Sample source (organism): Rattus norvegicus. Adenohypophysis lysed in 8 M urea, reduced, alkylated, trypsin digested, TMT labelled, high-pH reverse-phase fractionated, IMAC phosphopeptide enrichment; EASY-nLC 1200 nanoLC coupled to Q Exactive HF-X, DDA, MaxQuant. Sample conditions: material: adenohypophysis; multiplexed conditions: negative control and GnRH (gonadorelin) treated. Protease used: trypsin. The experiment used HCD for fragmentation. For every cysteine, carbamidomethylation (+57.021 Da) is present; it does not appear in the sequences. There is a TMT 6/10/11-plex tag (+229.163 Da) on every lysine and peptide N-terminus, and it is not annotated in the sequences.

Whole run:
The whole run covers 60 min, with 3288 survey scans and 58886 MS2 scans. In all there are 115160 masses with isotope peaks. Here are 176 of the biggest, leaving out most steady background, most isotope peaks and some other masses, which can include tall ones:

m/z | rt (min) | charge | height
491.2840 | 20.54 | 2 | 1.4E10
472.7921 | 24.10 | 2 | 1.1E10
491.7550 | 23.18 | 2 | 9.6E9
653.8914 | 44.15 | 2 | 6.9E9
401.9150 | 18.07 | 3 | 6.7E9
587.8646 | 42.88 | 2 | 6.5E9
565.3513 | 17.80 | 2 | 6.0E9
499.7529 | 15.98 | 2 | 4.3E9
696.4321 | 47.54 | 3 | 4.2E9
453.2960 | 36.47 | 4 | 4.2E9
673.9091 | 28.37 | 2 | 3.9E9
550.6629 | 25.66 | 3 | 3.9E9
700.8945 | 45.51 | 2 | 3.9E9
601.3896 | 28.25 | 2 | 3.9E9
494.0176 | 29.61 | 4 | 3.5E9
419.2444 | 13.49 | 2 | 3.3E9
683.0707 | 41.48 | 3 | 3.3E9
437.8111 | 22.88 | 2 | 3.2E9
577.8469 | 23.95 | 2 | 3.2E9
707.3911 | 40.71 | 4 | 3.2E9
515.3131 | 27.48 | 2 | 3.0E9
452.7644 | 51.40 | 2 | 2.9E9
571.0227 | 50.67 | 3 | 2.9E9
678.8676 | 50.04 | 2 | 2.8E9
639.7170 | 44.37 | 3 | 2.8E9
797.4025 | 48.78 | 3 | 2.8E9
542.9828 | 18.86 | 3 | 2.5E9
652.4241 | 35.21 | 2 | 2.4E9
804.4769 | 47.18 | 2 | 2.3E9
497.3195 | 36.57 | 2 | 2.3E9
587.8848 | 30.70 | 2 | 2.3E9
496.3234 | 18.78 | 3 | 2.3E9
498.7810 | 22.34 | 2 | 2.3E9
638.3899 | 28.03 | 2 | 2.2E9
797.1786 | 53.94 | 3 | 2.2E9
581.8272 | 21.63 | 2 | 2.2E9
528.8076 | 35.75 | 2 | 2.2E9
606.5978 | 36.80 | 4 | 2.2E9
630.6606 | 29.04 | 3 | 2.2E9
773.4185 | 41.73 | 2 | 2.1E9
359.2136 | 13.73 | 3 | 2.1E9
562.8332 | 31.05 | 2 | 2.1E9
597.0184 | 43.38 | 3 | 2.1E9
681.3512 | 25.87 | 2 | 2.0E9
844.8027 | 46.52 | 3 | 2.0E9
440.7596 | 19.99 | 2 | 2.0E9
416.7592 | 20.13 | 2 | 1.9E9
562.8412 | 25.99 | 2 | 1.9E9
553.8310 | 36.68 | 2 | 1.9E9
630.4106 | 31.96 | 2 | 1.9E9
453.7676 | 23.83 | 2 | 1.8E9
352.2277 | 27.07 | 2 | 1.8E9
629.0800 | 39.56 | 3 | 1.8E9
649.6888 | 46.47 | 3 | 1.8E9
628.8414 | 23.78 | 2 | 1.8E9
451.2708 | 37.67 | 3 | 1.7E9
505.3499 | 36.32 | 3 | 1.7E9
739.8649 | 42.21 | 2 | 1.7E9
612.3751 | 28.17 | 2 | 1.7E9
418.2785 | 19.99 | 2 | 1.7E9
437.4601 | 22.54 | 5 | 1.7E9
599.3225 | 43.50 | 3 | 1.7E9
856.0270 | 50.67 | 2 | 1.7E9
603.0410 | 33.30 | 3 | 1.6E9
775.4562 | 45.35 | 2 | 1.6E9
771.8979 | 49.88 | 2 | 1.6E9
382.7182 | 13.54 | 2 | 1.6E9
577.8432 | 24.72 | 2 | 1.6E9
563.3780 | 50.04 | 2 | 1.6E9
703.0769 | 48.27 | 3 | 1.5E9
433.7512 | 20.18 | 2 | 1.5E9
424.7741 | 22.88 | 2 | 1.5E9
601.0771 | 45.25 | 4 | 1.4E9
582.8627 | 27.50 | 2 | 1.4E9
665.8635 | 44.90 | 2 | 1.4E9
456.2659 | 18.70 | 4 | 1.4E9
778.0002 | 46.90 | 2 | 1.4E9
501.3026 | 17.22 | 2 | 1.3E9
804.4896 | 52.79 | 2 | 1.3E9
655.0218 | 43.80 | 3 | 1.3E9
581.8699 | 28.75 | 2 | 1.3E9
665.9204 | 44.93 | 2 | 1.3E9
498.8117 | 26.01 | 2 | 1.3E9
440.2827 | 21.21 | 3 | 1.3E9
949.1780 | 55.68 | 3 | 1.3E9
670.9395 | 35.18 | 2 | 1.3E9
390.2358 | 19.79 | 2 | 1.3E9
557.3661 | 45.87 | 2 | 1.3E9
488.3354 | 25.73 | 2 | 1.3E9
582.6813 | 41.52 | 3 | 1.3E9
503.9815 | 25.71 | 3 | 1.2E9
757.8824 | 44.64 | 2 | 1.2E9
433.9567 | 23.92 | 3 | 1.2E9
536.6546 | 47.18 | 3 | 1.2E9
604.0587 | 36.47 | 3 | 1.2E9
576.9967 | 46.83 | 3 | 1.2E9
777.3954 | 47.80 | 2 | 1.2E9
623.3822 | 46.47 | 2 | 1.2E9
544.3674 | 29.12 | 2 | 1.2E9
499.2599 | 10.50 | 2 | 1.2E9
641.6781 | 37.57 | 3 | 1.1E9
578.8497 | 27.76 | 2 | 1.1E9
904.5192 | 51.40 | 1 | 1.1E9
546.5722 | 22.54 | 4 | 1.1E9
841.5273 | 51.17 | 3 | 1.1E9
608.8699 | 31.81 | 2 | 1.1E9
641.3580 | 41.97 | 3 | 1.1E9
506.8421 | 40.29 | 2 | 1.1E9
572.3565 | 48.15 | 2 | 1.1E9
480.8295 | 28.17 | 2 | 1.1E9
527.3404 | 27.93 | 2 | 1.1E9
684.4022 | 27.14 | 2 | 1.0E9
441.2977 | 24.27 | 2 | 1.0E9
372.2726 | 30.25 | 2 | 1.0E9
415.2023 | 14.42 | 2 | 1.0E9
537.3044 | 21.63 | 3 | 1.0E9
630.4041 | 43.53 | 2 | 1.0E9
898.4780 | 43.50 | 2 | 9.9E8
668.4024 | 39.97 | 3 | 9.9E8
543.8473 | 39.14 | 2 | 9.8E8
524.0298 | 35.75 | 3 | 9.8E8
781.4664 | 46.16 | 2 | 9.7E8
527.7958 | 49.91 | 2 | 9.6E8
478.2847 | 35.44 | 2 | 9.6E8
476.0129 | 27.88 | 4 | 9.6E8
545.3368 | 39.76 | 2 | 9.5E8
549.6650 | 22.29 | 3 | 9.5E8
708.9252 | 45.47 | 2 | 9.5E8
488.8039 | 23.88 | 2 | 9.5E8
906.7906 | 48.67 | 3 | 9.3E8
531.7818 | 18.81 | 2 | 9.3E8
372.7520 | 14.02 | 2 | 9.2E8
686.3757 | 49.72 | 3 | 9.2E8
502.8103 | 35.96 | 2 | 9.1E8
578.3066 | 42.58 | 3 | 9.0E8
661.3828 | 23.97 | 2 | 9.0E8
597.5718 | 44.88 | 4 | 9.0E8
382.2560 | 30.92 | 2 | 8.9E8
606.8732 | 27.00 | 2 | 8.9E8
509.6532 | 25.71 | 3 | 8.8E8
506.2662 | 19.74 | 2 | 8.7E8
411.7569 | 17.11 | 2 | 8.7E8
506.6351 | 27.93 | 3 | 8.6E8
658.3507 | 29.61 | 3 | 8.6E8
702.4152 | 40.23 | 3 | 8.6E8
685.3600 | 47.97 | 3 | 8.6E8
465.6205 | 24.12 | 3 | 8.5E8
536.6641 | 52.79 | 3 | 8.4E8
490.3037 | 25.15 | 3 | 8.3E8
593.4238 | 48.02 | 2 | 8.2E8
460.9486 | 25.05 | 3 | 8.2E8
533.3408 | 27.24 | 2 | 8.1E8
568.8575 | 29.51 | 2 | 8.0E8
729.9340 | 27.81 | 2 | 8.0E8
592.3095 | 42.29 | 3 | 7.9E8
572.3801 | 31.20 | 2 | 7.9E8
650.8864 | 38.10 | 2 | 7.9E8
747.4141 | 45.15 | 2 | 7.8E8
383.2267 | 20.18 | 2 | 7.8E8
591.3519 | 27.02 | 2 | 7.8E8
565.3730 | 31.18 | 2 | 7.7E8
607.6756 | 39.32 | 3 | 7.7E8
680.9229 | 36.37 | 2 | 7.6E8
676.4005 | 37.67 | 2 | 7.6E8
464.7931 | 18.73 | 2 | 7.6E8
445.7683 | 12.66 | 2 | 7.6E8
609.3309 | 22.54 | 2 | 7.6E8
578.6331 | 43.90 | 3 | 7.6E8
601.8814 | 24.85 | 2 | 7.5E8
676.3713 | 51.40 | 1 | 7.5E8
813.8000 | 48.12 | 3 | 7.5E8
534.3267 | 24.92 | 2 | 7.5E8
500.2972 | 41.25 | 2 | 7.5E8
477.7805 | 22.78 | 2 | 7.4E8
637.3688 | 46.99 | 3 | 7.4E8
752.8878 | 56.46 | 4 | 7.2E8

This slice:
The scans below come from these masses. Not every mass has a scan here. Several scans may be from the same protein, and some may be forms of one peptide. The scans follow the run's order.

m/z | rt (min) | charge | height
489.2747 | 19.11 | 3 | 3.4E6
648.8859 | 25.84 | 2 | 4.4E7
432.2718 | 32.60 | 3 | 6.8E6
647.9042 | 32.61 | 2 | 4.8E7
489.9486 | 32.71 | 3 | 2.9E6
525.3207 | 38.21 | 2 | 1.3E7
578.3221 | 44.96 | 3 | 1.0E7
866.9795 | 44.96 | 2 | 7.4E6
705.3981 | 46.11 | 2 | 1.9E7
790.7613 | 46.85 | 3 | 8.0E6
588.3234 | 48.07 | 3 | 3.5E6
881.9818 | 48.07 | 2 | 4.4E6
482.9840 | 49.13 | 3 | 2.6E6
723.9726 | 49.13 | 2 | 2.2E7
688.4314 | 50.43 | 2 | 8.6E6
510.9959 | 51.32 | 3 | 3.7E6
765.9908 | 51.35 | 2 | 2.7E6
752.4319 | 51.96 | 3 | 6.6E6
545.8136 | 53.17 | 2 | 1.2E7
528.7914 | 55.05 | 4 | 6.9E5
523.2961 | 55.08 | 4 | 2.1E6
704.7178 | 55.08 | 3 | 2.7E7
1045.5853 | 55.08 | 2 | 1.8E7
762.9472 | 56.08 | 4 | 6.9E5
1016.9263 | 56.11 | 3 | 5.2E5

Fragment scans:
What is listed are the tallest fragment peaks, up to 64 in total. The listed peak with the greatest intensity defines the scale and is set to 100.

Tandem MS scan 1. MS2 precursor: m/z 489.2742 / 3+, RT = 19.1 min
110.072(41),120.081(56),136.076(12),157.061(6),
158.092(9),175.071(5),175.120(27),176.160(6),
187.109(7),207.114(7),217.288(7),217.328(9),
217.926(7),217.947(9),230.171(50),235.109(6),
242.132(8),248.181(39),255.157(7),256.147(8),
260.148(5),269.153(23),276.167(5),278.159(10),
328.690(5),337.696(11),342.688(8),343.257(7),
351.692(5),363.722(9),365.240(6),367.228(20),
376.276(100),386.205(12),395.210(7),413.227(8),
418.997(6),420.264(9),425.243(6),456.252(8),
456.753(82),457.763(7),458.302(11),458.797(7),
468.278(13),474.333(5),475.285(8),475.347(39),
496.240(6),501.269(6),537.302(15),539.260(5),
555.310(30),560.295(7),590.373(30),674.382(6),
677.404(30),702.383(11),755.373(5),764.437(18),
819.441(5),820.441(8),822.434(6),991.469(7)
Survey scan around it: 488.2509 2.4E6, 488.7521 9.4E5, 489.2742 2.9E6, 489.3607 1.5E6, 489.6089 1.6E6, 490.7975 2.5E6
Leading candidate: HTSFSSDVK
Probability correct: 0.99
Alternatives: none
Annotated peaks: y(1) (376.276); imm F (120.081); whole tag (230.171); imm H (110.072); y(2) (475.347); b(3) (555.310); y(4) (677.404); y(3) (590.373); b(3)-H2O 2+ (269.153); b(1) (367.228); y(5) (764.437); b(3)-H2O (537.302); b(2) (468.278); b(5)-H2O 2+ (386.205); b(4) (702.383); b(3) 2+ (278.159); b(4)-H2O 2+ (342.688); y(6) 2+ (456.252); internal SF-CO (207.114); b(7) (991.469); b(5) 2+ (395.210); b(7) 2+ (496.240); a(4) (674.382); internal SS-H2O (157.061); internal SF (235.109); internal SS (175.071); b(4) 2+ (351.692)

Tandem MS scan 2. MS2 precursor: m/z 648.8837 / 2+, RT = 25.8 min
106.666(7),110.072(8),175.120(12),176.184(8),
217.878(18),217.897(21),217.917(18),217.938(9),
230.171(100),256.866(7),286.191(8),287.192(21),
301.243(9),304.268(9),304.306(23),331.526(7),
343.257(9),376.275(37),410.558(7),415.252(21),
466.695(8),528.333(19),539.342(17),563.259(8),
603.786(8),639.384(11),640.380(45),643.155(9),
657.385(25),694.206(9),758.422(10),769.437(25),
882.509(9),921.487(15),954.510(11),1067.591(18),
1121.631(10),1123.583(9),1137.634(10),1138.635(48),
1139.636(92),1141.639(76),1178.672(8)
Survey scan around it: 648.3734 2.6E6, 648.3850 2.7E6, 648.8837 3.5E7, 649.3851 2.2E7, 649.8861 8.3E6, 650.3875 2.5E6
Leading candidate: GQLETYK
Probability correct: 0.99
Alternatives: none
Annotated peaks: whole tag (230.171); y(3) (640.380); y(1) (376.275); b(4) (657.385); y(4) (769.437); b(2) (415.252); b(1) (287.192); b(3) (528.333); y(2) (539.342); b(6) (921.487); b(5) (758.422); y(5) (882.509)

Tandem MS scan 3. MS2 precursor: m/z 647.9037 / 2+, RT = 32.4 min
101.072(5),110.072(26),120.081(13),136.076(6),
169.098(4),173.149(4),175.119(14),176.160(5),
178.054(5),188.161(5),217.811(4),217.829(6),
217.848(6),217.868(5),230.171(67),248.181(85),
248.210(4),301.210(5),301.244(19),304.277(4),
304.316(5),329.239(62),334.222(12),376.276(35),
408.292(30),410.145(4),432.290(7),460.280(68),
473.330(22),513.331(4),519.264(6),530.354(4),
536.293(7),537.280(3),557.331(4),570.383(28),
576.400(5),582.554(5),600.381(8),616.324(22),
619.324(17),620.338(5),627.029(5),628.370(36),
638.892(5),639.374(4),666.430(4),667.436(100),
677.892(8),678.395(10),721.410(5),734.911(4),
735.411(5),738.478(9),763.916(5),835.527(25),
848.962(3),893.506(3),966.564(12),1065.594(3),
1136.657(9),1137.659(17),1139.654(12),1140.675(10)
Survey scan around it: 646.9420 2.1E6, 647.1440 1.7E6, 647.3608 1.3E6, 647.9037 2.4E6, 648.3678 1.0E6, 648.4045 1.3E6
Leading candidate: VMPAPPPK
Probability correct: 0.99
Alternatives: none
Annotated peaks: y(4) (667.436); b(2) (460.280); whole tag (230.171); b(1) (329.239); b(4) (628.370); y(1) (376.276); y(3) (570.383); y(6) (835.527); y(2) (473.330); a(1) (301.244); y(7) (966.564); y(4) 2+ (334.222); y(5) (738.478); a(2) (432.290); p-H2O 2+ (638.892); internal PA (169.098); b(3) (557.331)

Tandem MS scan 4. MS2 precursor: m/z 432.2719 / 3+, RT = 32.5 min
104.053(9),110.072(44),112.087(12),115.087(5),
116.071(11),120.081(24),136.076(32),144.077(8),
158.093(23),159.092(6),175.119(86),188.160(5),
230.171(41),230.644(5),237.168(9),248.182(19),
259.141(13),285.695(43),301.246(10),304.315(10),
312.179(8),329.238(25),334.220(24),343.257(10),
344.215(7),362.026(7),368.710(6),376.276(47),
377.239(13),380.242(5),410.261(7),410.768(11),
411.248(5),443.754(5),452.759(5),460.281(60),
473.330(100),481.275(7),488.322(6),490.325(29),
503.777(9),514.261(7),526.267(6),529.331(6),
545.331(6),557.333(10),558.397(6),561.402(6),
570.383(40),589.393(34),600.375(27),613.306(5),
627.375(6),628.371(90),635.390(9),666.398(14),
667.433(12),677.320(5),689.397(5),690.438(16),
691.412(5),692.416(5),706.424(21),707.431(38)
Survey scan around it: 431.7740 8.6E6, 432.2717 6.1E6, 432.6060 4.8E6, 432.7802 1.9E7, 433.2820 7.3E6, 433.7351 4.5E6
The same neutral mass as scan 3, in a different charge state and at about the same time. Shared peaks include scan 3's b(2), b(3), b(4), y(1), y(2), y(3), y(4) and y(4) 2+.
Leading candidate: VMPAPPPK
Probability correct: 0.99
Alternatives: none
Annotated peaks: y(2) (473.330); b(4) (628.371); b(2) (460.281); y(1) (376.276); y(3) 2+ (285.695); whole tag (230.171); y(3) (570.383); a(4) (600.375); b(1) (329.238); y(4) 2+ (334.220); y(4) (667.433); b(3) (557.333); a(1) (301.246); y(2) 2+ (237.168); imm M (104.053); a(3) (529.331)

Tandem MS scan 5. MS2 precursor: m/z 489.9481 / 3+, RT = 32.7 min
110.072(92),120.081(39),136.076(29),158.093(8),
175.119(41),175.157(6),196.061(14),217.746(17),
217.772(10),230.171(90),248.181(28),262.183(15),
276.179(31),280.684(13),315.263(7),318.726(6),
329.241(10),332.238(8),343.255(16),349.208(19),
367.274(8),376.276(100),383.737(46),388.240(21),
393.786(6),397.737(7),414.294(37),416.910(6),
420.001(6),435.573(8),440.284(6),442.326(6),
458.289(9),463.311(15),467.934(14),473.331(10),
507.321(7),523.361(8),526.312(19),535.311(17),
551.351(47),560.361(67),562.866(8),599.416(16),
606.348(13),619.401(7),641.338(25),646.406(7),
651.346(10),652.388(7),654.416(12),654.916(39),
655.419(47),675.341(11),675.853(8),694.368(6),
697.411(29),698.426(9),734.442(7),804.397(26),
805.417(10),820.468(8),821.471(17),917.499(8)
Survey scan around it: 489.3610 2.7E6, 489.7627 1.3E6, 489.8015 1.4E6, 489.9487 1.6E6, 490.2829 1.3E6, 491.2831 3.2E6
Leading candidate: LAHLYDTLHR
Probability correct: 0.99
Alternatives: none
Annotated peaks: imm H (110.072); whole tag (230.171); b(3) (551.351); y(1) (175.119); b(2) (414.294); b(3) 2+ (276.179); imm Y (136.076); y(6) (804.397); y(5) (641.338); y(4) (526.312); b(1) (343.255); a(3) (523.361); y(1)-NH3 (158.093); a(1) (315.263)

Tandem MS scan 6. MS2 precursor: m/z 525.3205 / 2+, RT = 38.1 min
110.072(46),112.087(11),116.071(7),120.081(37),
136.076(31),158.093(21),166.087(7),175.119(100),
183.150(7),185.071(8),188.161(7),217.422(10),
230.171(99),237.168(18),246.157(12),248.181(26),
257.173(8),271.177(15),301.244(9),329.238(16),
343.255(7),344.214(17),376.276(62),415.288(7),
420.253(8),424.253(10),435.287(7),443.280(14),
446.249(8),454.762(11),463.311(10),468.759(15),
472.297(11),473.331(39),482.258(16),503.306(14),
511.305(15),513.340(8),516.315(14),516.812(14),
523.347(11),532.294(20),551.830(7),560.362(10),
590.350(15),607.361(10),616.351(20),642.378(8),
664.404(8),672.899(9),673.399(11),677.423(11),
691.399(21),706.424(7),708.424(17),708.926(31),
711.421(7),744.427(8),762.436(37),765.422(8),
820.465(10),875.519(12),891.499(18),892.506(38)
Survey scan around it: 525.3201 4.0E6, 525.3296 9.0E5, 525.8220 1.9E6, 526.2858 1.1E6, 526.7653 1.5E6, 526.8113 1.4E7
Leading candidate: NVFTALR
Probability correct: 0.99
Alternatives: none
Annotated peaks: y(1) (175.119); whole tag (230.171); imm F (120.081); b(5) (762.436); b(4) (691.399); y(1)-NH3 (158.093); b(1) (344.214); b(3) (590.350); y(2)-NH3 (271.177); b(2) (443.280); p-NH3 2+ (516.812); p-H2O 2+ (516.315); b(6) (875.519); imm R-NH3 (112.087); y(5) (607.361); b(5)-H2O (744.427); y(6) (706.424); a(2) (415.288)

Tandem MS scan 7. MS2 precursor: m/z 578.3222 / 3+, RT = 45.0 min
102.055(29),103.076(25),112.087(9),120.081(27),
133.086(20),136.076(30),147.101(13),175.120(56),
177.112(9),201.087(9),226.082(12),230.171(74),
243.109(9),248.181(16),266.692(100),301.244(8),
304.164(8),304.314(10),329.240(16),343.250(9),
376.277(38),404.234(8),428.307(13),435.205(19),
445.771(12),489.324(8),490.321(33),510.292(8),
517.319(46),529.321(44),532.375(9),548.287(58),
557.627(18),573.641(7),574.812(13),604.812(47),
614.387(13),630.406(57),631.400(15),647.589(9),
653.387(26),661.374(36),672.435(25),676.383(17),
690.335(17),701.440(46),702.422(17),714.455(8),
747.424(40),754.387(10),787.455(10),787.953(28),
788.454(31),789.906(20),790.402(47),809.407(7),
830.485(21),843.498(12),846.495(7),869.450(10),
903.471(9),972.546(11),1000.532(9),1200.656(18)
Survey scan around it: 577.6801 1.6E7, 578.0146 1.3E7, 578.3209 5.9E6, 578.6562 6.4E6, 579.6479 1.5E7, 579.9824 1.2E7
Leading candidate: SSLLAENQILMER
Probability correct: 0.99
Alternatives: none
Annotated peaks: whole tag (230.171); y(4) (548.287); b(4) (630.406); y(1) (175.120); b(5) (701.440); b(3) (517.319); y(5) (661.374); imm E (102.055); b(6) (830.485); y(3) (435.205); y(7) (903.471); imm R-NH3 (112.087); y(2) (304.164); a(3) (489.324); b(2) (404.234)

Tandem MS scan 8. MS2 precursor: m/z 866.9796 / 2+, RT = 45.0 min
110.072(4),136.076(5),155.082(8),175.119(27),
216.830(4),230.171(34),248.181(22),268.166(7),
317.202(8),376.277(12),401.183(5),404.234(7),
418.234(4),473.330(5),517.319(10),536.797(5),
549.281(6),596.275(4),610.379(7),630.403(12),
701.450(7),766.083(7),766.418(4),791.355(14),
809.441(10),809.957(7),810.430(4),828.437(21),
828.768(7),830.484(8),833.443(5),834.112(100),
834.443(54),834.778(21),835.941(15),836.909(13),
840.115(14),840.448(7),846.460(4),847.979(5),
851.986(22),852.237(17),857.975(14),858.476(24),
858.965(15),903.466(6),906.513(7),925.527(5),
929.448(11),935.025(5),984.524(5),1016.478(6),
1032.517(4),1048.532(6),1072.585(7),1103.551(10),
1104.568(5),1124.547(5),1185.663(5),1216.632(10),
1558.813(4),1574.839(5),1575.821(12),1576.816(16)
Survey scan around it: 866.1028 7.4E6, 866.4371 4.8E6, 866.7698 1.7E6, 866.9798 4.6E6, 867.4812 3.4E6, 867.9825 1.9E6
The same neutral mass as scan 7, at another charge and at about the same time. Recurring here: that scan's b(2), b(3), b(4), b(6), y(1) and y(7).
Leading candidate: SSLLAENQILMER
Probability correct: 0.99
Alternatives: none
Annotated peaks: whole tag (230.171); y(1) (175.119); p-H2O 2+ M+1 (858.476); p-H2O 2+ (857.975); b(4) (630.403); b(3) (517.319); y(10) (1216.632); y(9) (1103.551); b(6) (830.484); b(1) (317.202); b(2) (404.234); b(8) (1072.585); y(7) (903.466); b(9) (1185.663); y(8) (1032.517)

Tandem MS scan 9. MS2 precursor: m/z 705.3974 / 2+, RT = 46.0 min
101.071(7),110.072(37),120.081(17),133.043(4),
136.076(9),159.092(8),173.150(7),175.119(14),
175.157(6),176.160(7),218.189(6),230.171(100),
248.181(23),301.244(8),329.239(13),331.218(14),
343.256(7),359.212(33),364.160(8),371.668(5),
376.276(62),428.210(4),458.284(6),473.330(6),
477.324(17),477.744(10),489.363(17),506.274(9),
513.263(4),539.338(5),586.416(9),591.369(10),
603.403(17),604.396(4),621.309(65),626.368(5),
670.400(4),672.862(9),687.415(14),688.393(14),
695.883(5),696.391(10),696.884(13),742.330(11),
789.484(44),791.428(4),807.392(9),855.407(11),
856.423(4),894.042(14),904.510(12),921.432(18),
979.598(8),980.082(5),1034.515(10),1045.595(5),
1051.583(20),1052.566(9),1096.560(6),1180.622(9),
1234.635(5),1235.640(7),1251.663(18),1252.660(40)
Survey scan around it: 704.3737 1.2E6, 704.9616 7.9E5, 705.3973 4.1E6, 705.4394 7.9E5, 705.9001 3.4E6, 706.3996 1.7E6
Leading candidate: EFDWNLK
Probability correct: 0.99
Alternatives: none
Annotated peaks: whole tag (230.171); b(3) (621.309); y(1) (376.276); y(4) (789.484); b(1) (359.212); y(6) (1051.583); b(5) (921.432); imm F (120.081); y(2) (489.363); y(3) (603.403); a(1) (331.218); p-NH3 2+ (696.884); y(5) (904.510); b(6) (1034.515); p-H2O 2+ (696.391); b(4) (807.392); imm W (159.092)

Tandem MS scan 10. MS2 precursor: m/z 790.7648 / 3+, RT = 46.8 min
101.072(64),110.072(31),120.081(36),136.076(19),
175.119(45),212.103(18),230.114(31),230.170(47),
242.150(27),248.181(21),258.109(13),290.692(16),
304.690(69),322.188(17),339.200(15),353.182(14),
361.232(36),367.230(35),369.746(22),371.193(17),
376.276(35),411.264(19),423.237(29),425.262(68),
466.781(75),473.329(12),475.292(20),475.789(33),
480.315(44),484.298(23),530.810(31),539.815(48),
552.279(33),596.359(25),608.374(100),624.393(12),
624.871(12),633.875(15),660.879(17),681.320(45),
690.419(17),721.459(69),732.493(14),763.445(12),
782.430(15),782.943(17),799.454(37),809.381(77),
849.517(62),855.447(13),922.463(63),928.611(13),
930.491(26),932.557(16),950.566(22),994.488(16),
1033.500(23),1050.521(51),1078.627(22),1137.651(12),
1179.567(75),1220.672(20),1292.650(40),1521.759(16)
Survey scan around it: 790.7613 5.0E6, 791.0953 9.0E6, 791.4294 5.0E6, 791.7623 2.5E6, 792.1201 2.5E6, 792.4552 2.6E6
Leading candidate: HLQLQTQLEQLQEETFR
Probability correct: 0.99
Alternatives: none
Annotated peaks: b(3) (608.374); y(6) (809.381); y(9) (1179.567); b(6)-H2O 2+ (466.781); b(3) 2+ (304.690); b(4) (721.459); b(5) 2+ (425.262); imm Q (101.072); y(7) (922.463); b(5) (849.517); y(8) (1050.521); b(7) 2+ (539.815); whole tag (230.170); y(1) (175.119); y(5) (681.320); b(2) (480.315); y(10) (1292.650); imm F (120.081); b(4) 2+ (361.232); b(1) (367.230); y(4) (552.279); b(6) 2+ (475.789); b(7)-H2O 2+ (530.810); internal QT (230.114); imm H (110.072); y(3) (423.237); internal LQ (242.150); b(8) 2+ (596.359); y(8)-NH3 (1033.500); b(6) (950.566); b(7) (1078.627); internal QT-H2O (212.103); b(9) 2+ (660.879); y(2) (322.188); internal QLE (371.193); b(6)-H2O (932.557); y(12) (1521.759); internal QLE-H2O (353.182); internal EQ (258.109)

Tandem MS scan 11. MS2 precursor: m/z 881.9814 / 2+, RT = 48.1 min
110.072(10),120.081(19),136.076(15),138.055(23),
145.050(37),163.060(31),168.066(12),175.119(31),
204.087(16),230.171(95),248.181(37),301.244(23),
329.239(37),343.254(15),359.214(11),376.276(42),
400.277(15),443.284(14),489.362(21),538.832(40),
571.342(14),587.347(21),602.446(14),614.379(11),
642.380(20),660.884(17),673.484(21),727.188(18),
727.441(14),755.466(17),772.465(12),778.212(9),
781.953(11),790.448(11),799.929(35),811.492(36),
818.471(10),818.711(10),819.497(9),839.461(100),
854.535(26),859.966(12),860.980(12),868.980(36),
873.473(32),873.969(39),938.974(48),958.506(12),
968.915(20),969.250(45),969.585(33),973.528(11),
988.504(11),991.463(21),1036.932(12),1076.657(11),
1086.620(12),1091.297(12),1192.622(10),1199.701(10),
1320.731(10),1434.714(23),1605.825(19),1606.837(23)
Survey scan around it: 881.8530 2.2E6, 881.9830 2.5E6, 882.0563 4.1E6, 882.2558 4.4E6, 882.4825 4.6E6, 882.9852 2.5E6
Leading candidate: VNQAIW[Dioxidation]LLCTGAR
Probability correct: 0.90
Alternatives: none
Annotated peaks: whole tag (230.171); p-NH3 2+ M+1 (873.969); b(1) (329.239); p-NH3 2+ (873.473); y(1) (175.119); a(1) (301.244); y(12) (1434.714); y(8)-NH3 (991.463); b(4) (642.380); b(5) (755.466); b(2) (443.284); b(3) (571.342); b(7) (1086.620); b(6) (973.528); y(10) (1192.622); b(8) (1199.701)

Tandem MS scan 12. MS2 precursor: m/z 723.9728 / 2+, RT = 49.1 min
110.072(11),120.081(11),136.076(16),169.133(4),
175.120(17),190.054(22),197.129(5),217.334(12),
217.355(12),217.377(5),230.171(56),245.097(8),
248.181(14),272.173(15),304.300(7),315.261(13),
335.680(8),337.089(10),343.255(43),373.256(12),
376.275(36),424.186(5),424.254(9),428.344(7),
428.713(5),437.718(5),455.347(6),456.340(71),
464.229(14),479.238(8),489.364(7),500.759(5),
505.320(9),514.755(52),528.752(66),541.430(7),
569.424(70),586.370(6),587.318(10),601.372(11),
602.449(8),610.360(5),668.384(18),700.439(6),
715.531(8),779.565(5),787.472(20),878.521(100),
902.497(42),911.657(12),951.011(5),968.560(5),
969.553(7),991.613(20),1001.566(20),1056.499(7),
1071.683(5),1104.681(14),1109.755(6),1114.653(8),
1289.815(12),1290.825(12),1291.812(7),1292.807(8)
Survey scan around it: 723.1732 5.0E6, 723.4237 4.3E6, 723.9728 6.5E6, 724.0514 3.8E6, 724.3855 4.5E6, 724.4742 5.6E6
Leading candidate: LIIPIYEK
Probability correct: 0.99
Alternatives: none
Annotated peaks: y(5) (878.521); b(2) (456.340); b(3) (569.424); whole tag (230.171); b(1) (343.255); y(1) (376.275); y(6) (991.613); y(3) (668.384); imm Y (136.076); y(7) (1104.681); a(1) (315.261); y(2) (505.320); a(3) (541.430); a(2) (428.344); b(5) (779.565)

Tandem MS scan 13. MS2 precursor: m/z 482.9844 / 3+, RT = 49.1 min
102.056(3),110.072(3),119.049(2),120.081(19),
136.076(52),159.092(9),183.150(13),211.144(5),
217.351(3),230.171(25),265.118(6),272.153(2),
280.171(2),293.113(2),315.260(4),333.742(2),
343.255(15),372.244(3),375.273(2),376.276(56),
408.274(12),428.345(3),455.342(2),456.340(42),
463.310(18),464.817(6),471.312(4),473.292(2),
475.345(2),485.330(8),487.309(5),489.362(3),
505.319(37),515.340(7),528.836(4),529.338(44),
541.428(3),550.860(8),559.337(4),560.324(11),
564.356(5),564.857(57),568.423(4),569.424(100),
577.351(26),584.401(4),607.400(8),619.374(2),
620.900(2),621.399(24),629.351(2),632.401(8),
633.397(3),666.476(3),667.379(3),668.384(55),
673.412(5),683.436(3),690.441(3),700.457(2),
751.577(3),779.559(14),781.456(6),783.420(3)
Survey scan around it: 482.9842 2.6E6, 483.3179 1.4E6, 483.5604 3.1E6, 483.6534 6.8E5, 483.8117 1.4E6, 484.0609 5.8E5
The same neutral mass as scan 12, in a different charge state and at about the same time. Shared peaks include that scan's b(1), b(2), b(3), b(5), y(1), y(2) and y(3).
Leading candidate: LIIPIYEK
Probability correct: 0.99
Alternatives: none
Annotated peaks: b(3) (569.424); y(1) (376.276); y(3) (668.384); imm Y (136.076); b(2) (456.340); y(2) (505.319); whole tag (230.171); b(1) (343.255); b(5) (779.559); internal IP-CO (183.150); internal YE-CO (265.118); y(2)-H2O (487.309); internal IP (211.144); a(1) (315.260); imm E (102.056); a(3) (541.428); b(4) (666.476); a(2) (428.345); internal YE (293.113)

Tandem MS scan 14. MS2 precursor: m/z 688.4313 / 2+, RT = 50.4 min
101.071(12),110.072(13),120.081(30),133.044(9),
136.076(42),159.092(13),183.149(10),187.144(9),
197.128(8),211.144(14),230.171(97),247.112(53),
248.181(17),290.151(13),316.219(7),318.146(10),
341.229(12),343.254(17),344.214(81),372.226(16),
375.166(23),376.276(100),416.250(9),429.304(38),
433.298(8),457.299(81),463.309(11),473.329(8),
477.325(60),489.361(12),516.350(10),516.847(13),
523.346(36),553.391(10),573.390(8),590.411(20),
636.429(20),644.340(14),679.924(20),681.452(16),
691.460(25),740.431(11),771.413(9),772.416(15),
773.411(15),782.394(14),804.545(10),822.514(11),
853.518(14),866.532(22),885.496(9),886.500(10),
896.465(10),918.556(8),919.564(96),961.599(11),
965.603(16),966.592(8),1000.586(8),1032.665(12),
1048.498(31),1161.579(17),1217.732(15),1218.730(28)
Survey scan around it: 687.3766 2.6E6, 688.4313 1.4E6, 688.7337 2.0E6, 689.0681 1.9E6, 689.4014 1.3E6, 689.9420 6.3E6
Leading candidate: NLPWLFK
Probability correct: 0.99
Alternatives: none
Annotated peaks: y(1) (376.276); whole tag (230.171); y(5) (919.564); b(2) (457.299); b(1) (344.214); a(2) (429.304); y(2) (523.346); imm F (120.081); p-NH3 2+ (679.924); y(3) (636.429); internal LP (211.144); b(5) (853.518); imm W (159.092); y(4) (822.514); b(4) (740.431); internal LP-CO (183.149); b(6) (1000.586); a(1) (316.219)

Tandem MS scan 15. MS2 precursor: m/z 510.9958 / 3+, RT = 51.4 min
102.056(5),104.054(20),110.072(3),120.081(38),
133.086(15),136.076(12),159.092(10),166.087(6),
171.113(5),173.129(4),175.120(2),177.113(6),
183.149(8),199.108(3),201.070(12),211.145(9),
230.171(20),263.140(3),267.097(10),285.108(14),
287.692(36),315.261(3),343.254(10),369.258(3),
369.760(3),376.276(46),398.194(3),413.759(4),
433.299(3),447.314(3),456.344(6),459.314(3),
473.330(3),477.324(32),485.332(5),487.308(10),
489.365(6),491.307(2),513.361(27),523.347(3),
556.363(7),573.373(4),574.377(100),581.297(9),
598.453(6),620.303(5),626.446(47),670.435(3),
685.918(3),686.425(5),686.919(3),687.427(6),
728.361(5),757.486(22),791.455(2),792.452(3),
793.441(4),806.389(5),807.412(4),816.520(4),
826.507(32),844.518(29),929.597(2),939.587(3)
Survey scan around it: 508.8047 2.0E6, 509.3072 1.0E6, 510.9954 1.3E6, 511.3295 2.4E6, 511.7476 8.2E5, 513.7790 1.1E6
Leading candidate: LLGLMSLPTK
Probability correct: 0.99
Alternatives: none
Annotated peaks: y(3) (574.377); b(4) (626.446); y(1) (376.276); y(3) 2+ (287.692); b(6)-H2O (826.507); y(2) (477.324); b(6) (844.518); b(3) (513.361); b(5) (757.486); imm M (104.054); whole tag (230.171); b(1) (343.254); internal LP (211.145); internal LP-CO (183.149); y(3)-H2O (556.363); b(2) (456.344); a(4) (598.453); internal LG (171.113); a(6) (816.520); y(4)-NH3 (670.435); b(7)-H2O (939.587); internal PT (199.108); a(1) (315.261); y(2)-H2O (459.314)

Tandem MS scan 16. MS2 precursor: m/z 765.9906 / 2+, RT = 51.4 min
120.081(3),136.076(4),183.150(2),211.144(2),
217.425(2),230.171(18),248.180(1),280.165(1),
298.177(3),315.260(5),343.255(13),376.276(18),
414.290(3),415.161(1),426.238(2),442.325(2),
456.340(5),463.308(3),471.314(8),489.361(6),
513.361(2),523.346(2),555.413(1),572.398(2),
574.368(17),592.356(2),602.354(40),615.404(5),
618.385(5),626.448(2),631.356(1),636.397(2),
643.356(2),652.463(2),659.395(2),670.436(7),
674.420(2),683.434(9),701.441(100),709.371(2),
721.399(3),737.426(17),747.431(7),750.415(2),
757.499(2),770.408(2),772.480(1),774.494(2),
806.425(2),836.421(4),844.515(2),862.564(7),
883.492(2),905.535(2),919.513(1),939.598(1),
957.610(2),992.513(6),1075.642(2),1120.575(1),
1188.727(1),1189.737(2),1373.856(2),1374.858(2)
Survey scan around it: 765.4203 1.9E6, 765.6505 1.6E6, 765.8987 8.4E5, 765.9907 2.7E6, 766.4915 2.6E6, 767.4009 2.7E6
Same neutral mass as scan 15, in a different charge state and at about the same time. The peaks in common include that scan's b(1), b(2), b(3), b(4), b(6) and y(1).
Leading candidate: LLGLMSLPTK
Probability correct: 0.99
Alternatives: none
Annotated peaks: whole tag (230.171); y(1) (376.276); b(1) (343.255); y(4)-NH3 (670.436); a(1) (315.260); b(2) (456.340); internal SLP (298.177); b(4) (626.448); b(6) (844.515); y(8) (1075.642); b(3) (513.361); y(9) M+1 (1189.737); y(5) (774.494); y(6) (905.535); b(7) (957.610); internal SLP-H2O (280.165); y(9) (1188.727); b(7)-H2O (939.598)

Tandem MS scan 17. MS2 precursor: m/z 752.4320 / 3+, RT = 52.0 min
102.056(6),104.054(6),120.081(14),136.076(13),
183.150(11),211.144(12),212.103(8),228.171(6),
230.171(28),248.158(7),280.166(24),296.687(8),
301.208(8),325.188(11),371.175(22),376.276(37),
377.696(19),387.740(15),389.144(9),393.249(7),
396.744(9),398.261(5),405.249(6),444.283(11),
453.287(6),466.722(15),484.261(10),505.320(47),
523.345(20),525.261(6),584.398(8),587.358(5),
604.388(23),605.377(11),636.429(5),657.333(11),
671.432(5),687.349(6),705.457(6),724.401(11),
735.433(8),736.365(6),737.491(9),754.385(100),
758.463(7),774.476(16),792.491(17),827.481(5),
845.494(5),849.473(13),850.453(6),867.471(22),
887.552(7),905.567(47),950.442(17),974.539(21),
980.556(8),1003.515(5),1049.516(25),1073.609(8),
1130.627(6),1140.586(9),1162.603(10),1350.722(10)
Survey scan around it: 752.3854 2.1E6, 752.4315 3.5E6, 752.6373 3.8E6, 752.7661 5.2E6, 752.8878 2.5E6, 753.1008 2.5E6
Leading candidate: APPPLSLPLCILPPGSGSPR
Probability correct: 0.99
Alternatives: none
Annotated peaks: y(8) (754.385); b(7) (905.567); whole tag (230.171); internal PLC (371.175); y(9) (867.471); y(8) 2+ (377.696); b(6) (792.491); b(6)-H2O (774.476); y(7) (657.333); internal LPLC (484.261); y(13) (1350.722); y(11) (1140.586); b(1) (301.208); y(10) (980.556); b(7)-H2O (887.552); b(5) (705.457); internal PPPL (405.249); b(2) (398.261)
Probable co-eluting peptide: ILQSSSEVGYDAM[Oxidation]LGDFVNMVEK [z=4] - y(1) (376.276); y(2) (505.320); b(3) (584.398); y(3) (604.388); b(4) (671.432); y(4) (735.433); b(5) (758.463); b(6) (845.494); y(5) (849.473); b(7) (974.539); b(8) (1073.609); b(9) (1130.627)

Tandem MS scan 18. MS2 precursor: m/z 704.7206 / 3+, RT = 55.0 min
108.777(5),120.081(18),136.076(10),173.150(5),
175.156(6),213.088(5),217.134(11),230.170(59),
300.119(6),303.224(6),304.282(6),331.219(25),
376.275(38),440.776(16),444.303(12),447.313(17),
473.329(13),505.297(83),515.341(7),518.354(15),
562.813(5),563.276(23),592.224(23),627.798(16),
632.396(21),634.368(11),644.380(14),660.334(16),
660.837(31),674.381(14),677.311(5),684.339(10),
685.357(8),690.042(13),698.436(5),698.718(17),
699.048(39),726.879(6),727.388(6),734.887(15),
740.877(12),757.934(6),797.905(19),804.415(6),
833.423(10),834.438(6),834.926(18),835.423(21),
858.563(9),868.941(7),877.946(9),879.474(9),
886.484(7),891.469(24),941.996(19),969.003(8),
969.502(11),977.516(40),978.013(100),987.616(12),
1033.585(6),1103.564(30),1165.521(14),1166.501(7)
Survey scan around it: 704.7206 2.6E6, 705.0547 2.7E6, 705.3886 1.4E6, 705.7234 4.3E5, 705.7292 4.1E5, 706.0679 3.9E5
Leading candidate: TIAECLADELINAAK plus a sodium ion in place of a proton (+21.982 Da), site not determined
Probability correct: 0.90
Alternatives: none
Annotated peaks: whole tag (230.170); p-NH3 3+ (699.048); y(1) (376.275); b(1) (331.219); y(14) 2+ (891.469); y(13) 2+ M+1 (835.423); y(4) (632.396); y(13) 2+ (834.926); p-H2O 3+ (698.718); y(2) (447.313); y(3) (518.354); y(11) 2+ (734.887); b(4) (644.380); b(2) (444.303); y(7) (987.616); y(6) (858.563); b(3) (515.341); a(1) (303.224); b(5) (804.415); y(8) 2+ (562.813)

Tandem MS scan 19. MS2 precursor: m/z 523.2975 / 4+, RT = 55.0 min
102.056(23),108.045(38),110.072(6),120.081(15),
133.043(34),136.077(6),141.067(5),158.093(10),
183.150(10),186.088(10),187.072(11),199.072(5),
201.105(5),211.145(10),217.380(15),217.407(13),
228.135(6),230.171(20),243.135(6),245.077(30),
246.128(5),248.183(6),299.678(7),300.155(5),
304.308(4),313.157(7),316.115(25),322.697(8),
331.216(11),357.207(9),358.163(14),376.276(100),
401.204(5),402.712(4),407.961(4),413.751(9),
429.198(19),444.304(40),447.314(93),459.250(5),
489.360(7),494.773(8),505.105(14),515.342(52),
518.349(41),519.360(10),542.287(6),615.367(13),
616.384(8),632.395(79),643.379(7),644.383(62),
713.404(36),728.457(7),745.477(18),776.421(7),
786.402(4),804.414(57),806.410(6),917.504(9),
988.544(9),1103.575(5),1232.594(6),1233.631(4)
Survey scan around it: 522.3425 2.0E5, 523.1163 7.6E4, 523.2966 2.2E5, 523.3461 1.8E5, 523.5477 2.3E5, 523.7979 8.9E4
Relative to scan 18, this peptide measures about 21.98 Da lighter. Recurring here: that scan's b(2), b(3), b(4), b(5), y(1), y(2), y(3) and y(4).
Leading candidate: TIAECLADELINAAK
Probability correct: 0.99
Alternatives: none
Annotated peaks: y(1) (376.276); y(2) (447.314); y(4) (632.395); b(4) (644.383); b(5) (804.414); b(3) (515.342); y(3) (518.349); b(2) (444.304); imm C(cam) (133.043); internal DE (245.077); internal ADE (316.115); imm E (102.056); whole tag (230.171); internal LADE (429.198); y(5) (745.477); internal DEL (358.163); y(4)-NH3 (615.367); b(1) (331.216); internal AD (187.072); internal NA-CO (158.093); internal NA (186.088); b(7) (988.544); b(6) (917.504); a(4) (616.384); a(5) (776.421); y(5)-NH3 (728.457); b(9) (1232.594); internal IN (228.135); internal EL (243.135); b(8) (1103.575); internal LAD (300.155); b(5)-H2O (786.402)

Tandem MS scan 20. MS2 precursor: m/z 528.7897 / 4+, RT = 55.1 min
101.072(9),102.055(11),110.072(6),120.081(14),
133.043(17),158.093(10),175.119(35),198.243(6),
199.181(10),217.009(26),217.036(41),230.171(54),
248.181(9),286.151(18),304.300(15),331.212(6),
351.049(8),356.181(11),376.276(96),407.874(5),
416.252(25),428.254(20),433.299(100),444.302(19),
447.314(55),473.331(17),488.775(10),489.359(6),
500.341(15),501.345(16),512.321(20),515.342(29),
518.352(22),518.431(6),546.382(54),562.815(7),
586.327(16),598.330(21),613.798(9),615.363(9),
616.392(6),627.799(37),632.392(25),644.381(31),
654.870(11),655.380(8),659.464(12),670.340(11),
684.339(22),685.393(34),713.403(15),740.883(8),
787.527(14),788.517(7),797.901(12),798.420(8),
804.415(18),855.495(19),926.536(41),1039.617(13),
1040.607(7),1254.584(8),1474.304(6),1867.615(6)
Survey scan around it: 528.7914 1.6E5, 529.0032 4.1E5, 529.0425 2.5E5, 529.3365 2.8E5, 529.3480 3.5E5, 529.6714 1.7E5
Same neutral mass as scan 18, at another charge and at about the same time. The peaks in common include that scan's b(3), b(4), b(5), y(1), y(2), y(3), y(4) and y(8) 2+.
Leading candidate: TIAECLADELINAAK plus a sodium ion in place of a proton (+21.982 Da), site not determined
Probability correct: 0.90
Alternatives: none
Annotated peaks: y(1) (376.276); y(2) (447.314); whole tag (230.171); b(4) (644.381); b(3) (515.342); y(4) (632.392); y(3) (518.352); y(9) 2+ (598.330); b(2) (444.302); b(5) (804.415); imm C(cam) (133.043); y(3)-H2O (500.341); imm E (102.055); y(10) 2+ (654.870); y(4)-NH3 (615.363); b(9) (1254.584); y(8) 2+ (562.815); a(4) (616.392)

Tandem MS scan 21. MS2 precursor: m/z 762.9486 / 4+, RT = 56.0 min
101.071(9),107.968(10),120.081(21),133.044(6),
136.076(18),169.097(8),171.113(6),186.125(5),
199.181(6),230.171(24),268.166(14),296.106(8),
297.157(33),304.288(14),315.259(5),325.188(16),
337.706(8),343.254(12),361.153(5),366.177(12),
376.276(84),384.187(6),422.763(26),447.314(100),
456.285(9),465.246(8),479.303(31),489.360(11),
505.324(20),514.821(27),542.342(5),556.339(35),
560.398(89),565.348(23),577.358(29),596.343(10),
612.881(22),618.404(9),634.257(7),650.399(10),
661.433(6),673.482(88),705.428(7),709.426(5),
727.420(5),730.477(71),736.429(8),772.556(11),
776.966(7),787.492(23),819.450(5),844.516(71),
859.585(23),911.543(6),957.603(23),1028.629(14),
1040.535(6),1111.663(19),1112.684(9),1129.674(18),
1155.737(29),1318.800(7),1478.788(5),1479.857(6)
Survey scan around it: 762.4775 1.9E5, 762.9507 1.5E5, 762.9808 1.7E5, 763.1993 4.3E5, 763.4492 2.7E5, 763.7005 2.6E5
Leading candidate: IAYPLGLATLGATVCYPAQSVIIAK
Probability correct: 0.99
Alternatives: none
Annotated peaks: y(2) (447.314); y(3) (560.398); y(4) (673.482); y(1) (376.276); b(6) (844.516); internal PAQ (297.157); y(9) (1155.737); b(3) (577.358); whole tag (230.171); b(7) (957.603); b(5) (787.492); y(6) (859.585); b(9)-H2O (1111.663); b(9) (1129.674); imm Y (136.076); internal PLG (268.166); b(8) (1028.629); b(1) (343.254); y(5) (772.556); internal PAQSVI (596.343); imm Q (101.071); internal PA (169.097); y(10) (1318.800); imm C(cam) (133.044); internal LG (171.113); internal PAQS (384.187); internal TVC (361.153); a(1) (315.259)

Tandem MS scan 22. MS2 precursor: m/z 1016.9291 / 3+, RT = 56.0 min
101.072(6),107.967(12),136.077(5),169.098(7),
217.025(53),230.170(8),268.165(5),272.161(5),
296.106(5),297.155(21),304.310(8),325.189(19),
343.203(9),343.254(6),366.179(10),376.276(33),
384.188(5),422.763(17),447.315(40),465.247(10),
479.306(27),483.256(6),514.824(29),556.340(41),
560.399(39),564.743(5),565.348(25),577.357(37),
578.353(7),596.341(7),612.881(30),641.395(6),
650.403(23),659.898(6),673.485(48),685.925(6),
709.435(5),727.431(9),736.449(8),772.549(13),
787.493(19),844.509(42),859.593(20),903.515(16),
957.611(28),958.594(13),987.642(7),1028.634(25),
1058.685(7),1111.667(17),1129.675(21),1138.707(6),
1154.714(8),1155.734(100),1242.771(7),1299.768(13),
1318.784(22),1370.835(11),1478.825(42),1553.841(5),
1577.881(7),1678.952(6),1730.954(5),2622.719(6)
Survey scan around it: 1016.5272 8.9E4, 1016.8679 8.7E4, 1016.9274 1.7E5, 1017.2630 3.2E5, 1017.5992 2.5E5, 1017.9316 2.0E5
Same neutral mass as scan 21, at another charge and at about the same time. The peaks in common include scan 21's y(1), y(2), y(3), y(4), y(5), y(6), y(9) and y(10).
Leading candidate: IAYPLGLATLGATVCYPAQSVIIAK
Probability correct: 0.99
Alternatives: none
Annotated peaks: y(9) (1155.734); y(4) (673.485); b(6) (844.509); y(11) (1478.825); y(2) (447.315); y(3) (560.399); b(3) (577.357); y(1) (376.276); b(7) (957.611); b(8) (1028.634); y(10) (1318.784); b(9) (1129.675); internal PAQ (297.155); y(6) (859.593); b(5) (787.493); b(9)-H2O (1111.667); y(5) (772.549); b(11) (1299.768); b(12) (1370.835); whole tag (230.170); y(12) (1577.881); b(10) (1242.771); internal PA (169.098); y(8) (1058.685); y(7) (987.642); internal PAQSVI (596.341); y(13) (1678.952); internal PAQSV (483.256); y(9)-NH3 (1138.707); imm Q (101.072); b(1) (343.254); y(10) 2+ (659.898); b(15) (1730.954); internal TLG (272.161); imm Y (136.077); internal PAQS (384.188); internal PLG (268.165)

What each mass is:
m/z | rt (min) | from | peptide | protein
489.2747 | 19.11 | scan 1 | HTSFSSDVK | Dock9
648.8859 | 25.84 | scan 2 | GQLETYK | Hook3
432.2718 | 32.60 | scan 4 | VMPAPPPK | Eif4b
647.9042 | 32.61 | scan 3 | VMPAPPPK | Eif4b
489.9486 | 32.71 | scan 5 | LAHLYDTLHR | Dock9
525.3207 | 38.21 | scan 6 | NVFTALR | Dock9
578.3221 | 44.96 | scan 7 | SSLLAENQILMER | Hook3
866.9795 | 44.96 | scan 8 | SSLLAENQILMER | Hook3
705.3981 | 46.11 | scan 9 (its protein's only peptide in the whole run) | EFDWNLK | Ythdf1 (rests on one peptide)
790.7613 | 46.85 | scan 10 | HLQLQTQLEQLQEETFR | Hook3
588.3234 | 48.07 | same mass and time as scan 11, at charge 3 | VNQAIW[Dioxidation]LLCTGAR | Rps5
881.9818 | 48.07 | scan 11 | VNQAIW[Dioxidation]LLCTGAR | Rps5
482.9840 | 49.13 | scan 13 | LIIPIYEK | Dock9
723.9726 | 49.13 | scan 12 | LIIPIYEK | Dock9
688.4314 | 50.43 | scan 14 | NLPWLFK | Xpo5
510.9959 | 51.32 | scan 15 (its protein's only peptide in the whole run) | LLGLMSLPTK | Rbsn (rests on one peptide)
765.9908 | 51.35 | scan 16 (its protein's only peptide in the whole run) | LLGLMSLPTK | Rbsn (rests on one peptide)
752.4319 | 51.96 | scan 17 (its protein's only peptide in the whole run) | APPPLSLPLCILPPGSGSPR | Paxx (rests on one peptide)
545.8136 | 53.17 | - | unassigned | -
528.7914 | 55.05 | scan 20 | TIAECLADELINAAK with a sodium ion in place of a proton (+21.982 Da) (unlocalised) | Rps5
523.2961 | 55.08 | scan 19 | TIAECLADELINAAK | Rps5
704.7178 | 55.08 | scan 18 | TIAECLADELINAAK with a sodium ion in place of a proton (+21.982 Da) (unlocalised) | Rps5
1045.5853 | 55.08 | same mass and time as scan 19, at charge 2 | TIAECLADELINAAK | Rps5
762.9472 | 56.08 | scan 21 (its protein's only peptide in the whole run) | IAYPLGLATLGATVCYPAQSVIIAK | Apool (rests on one peptide)
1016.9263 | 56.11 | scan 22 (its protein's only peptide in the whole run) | IAYPLGLATLGATVCYPAQSVIIAK | Apool (rests on one peptide)

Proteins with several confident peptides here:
- Scans 1, 5, 6, 12 and 13: 4 peptides of Dedicator of cytokinesis 9 (Dock9, F1LSM8). These scans cover residues 1471-1477, 1582-1590, 1763-1770 and 1777-1786 of its 2116 residues.
- Scans 2, 7, 8 and 10: 3 peptides of Protein Hook homolog 3 (Hook3, A0A8I5ZWS4). These scans cover residues 214-226, 244-260 and 366-372 of its 725 residues.
- Scans 11, 18, 19 and 20: 2 peptides of Small ribosomal subunit protein uS7 (Rps5, F7FP79). These scans cover residues 147-159 and 168-182 of its 204 residues.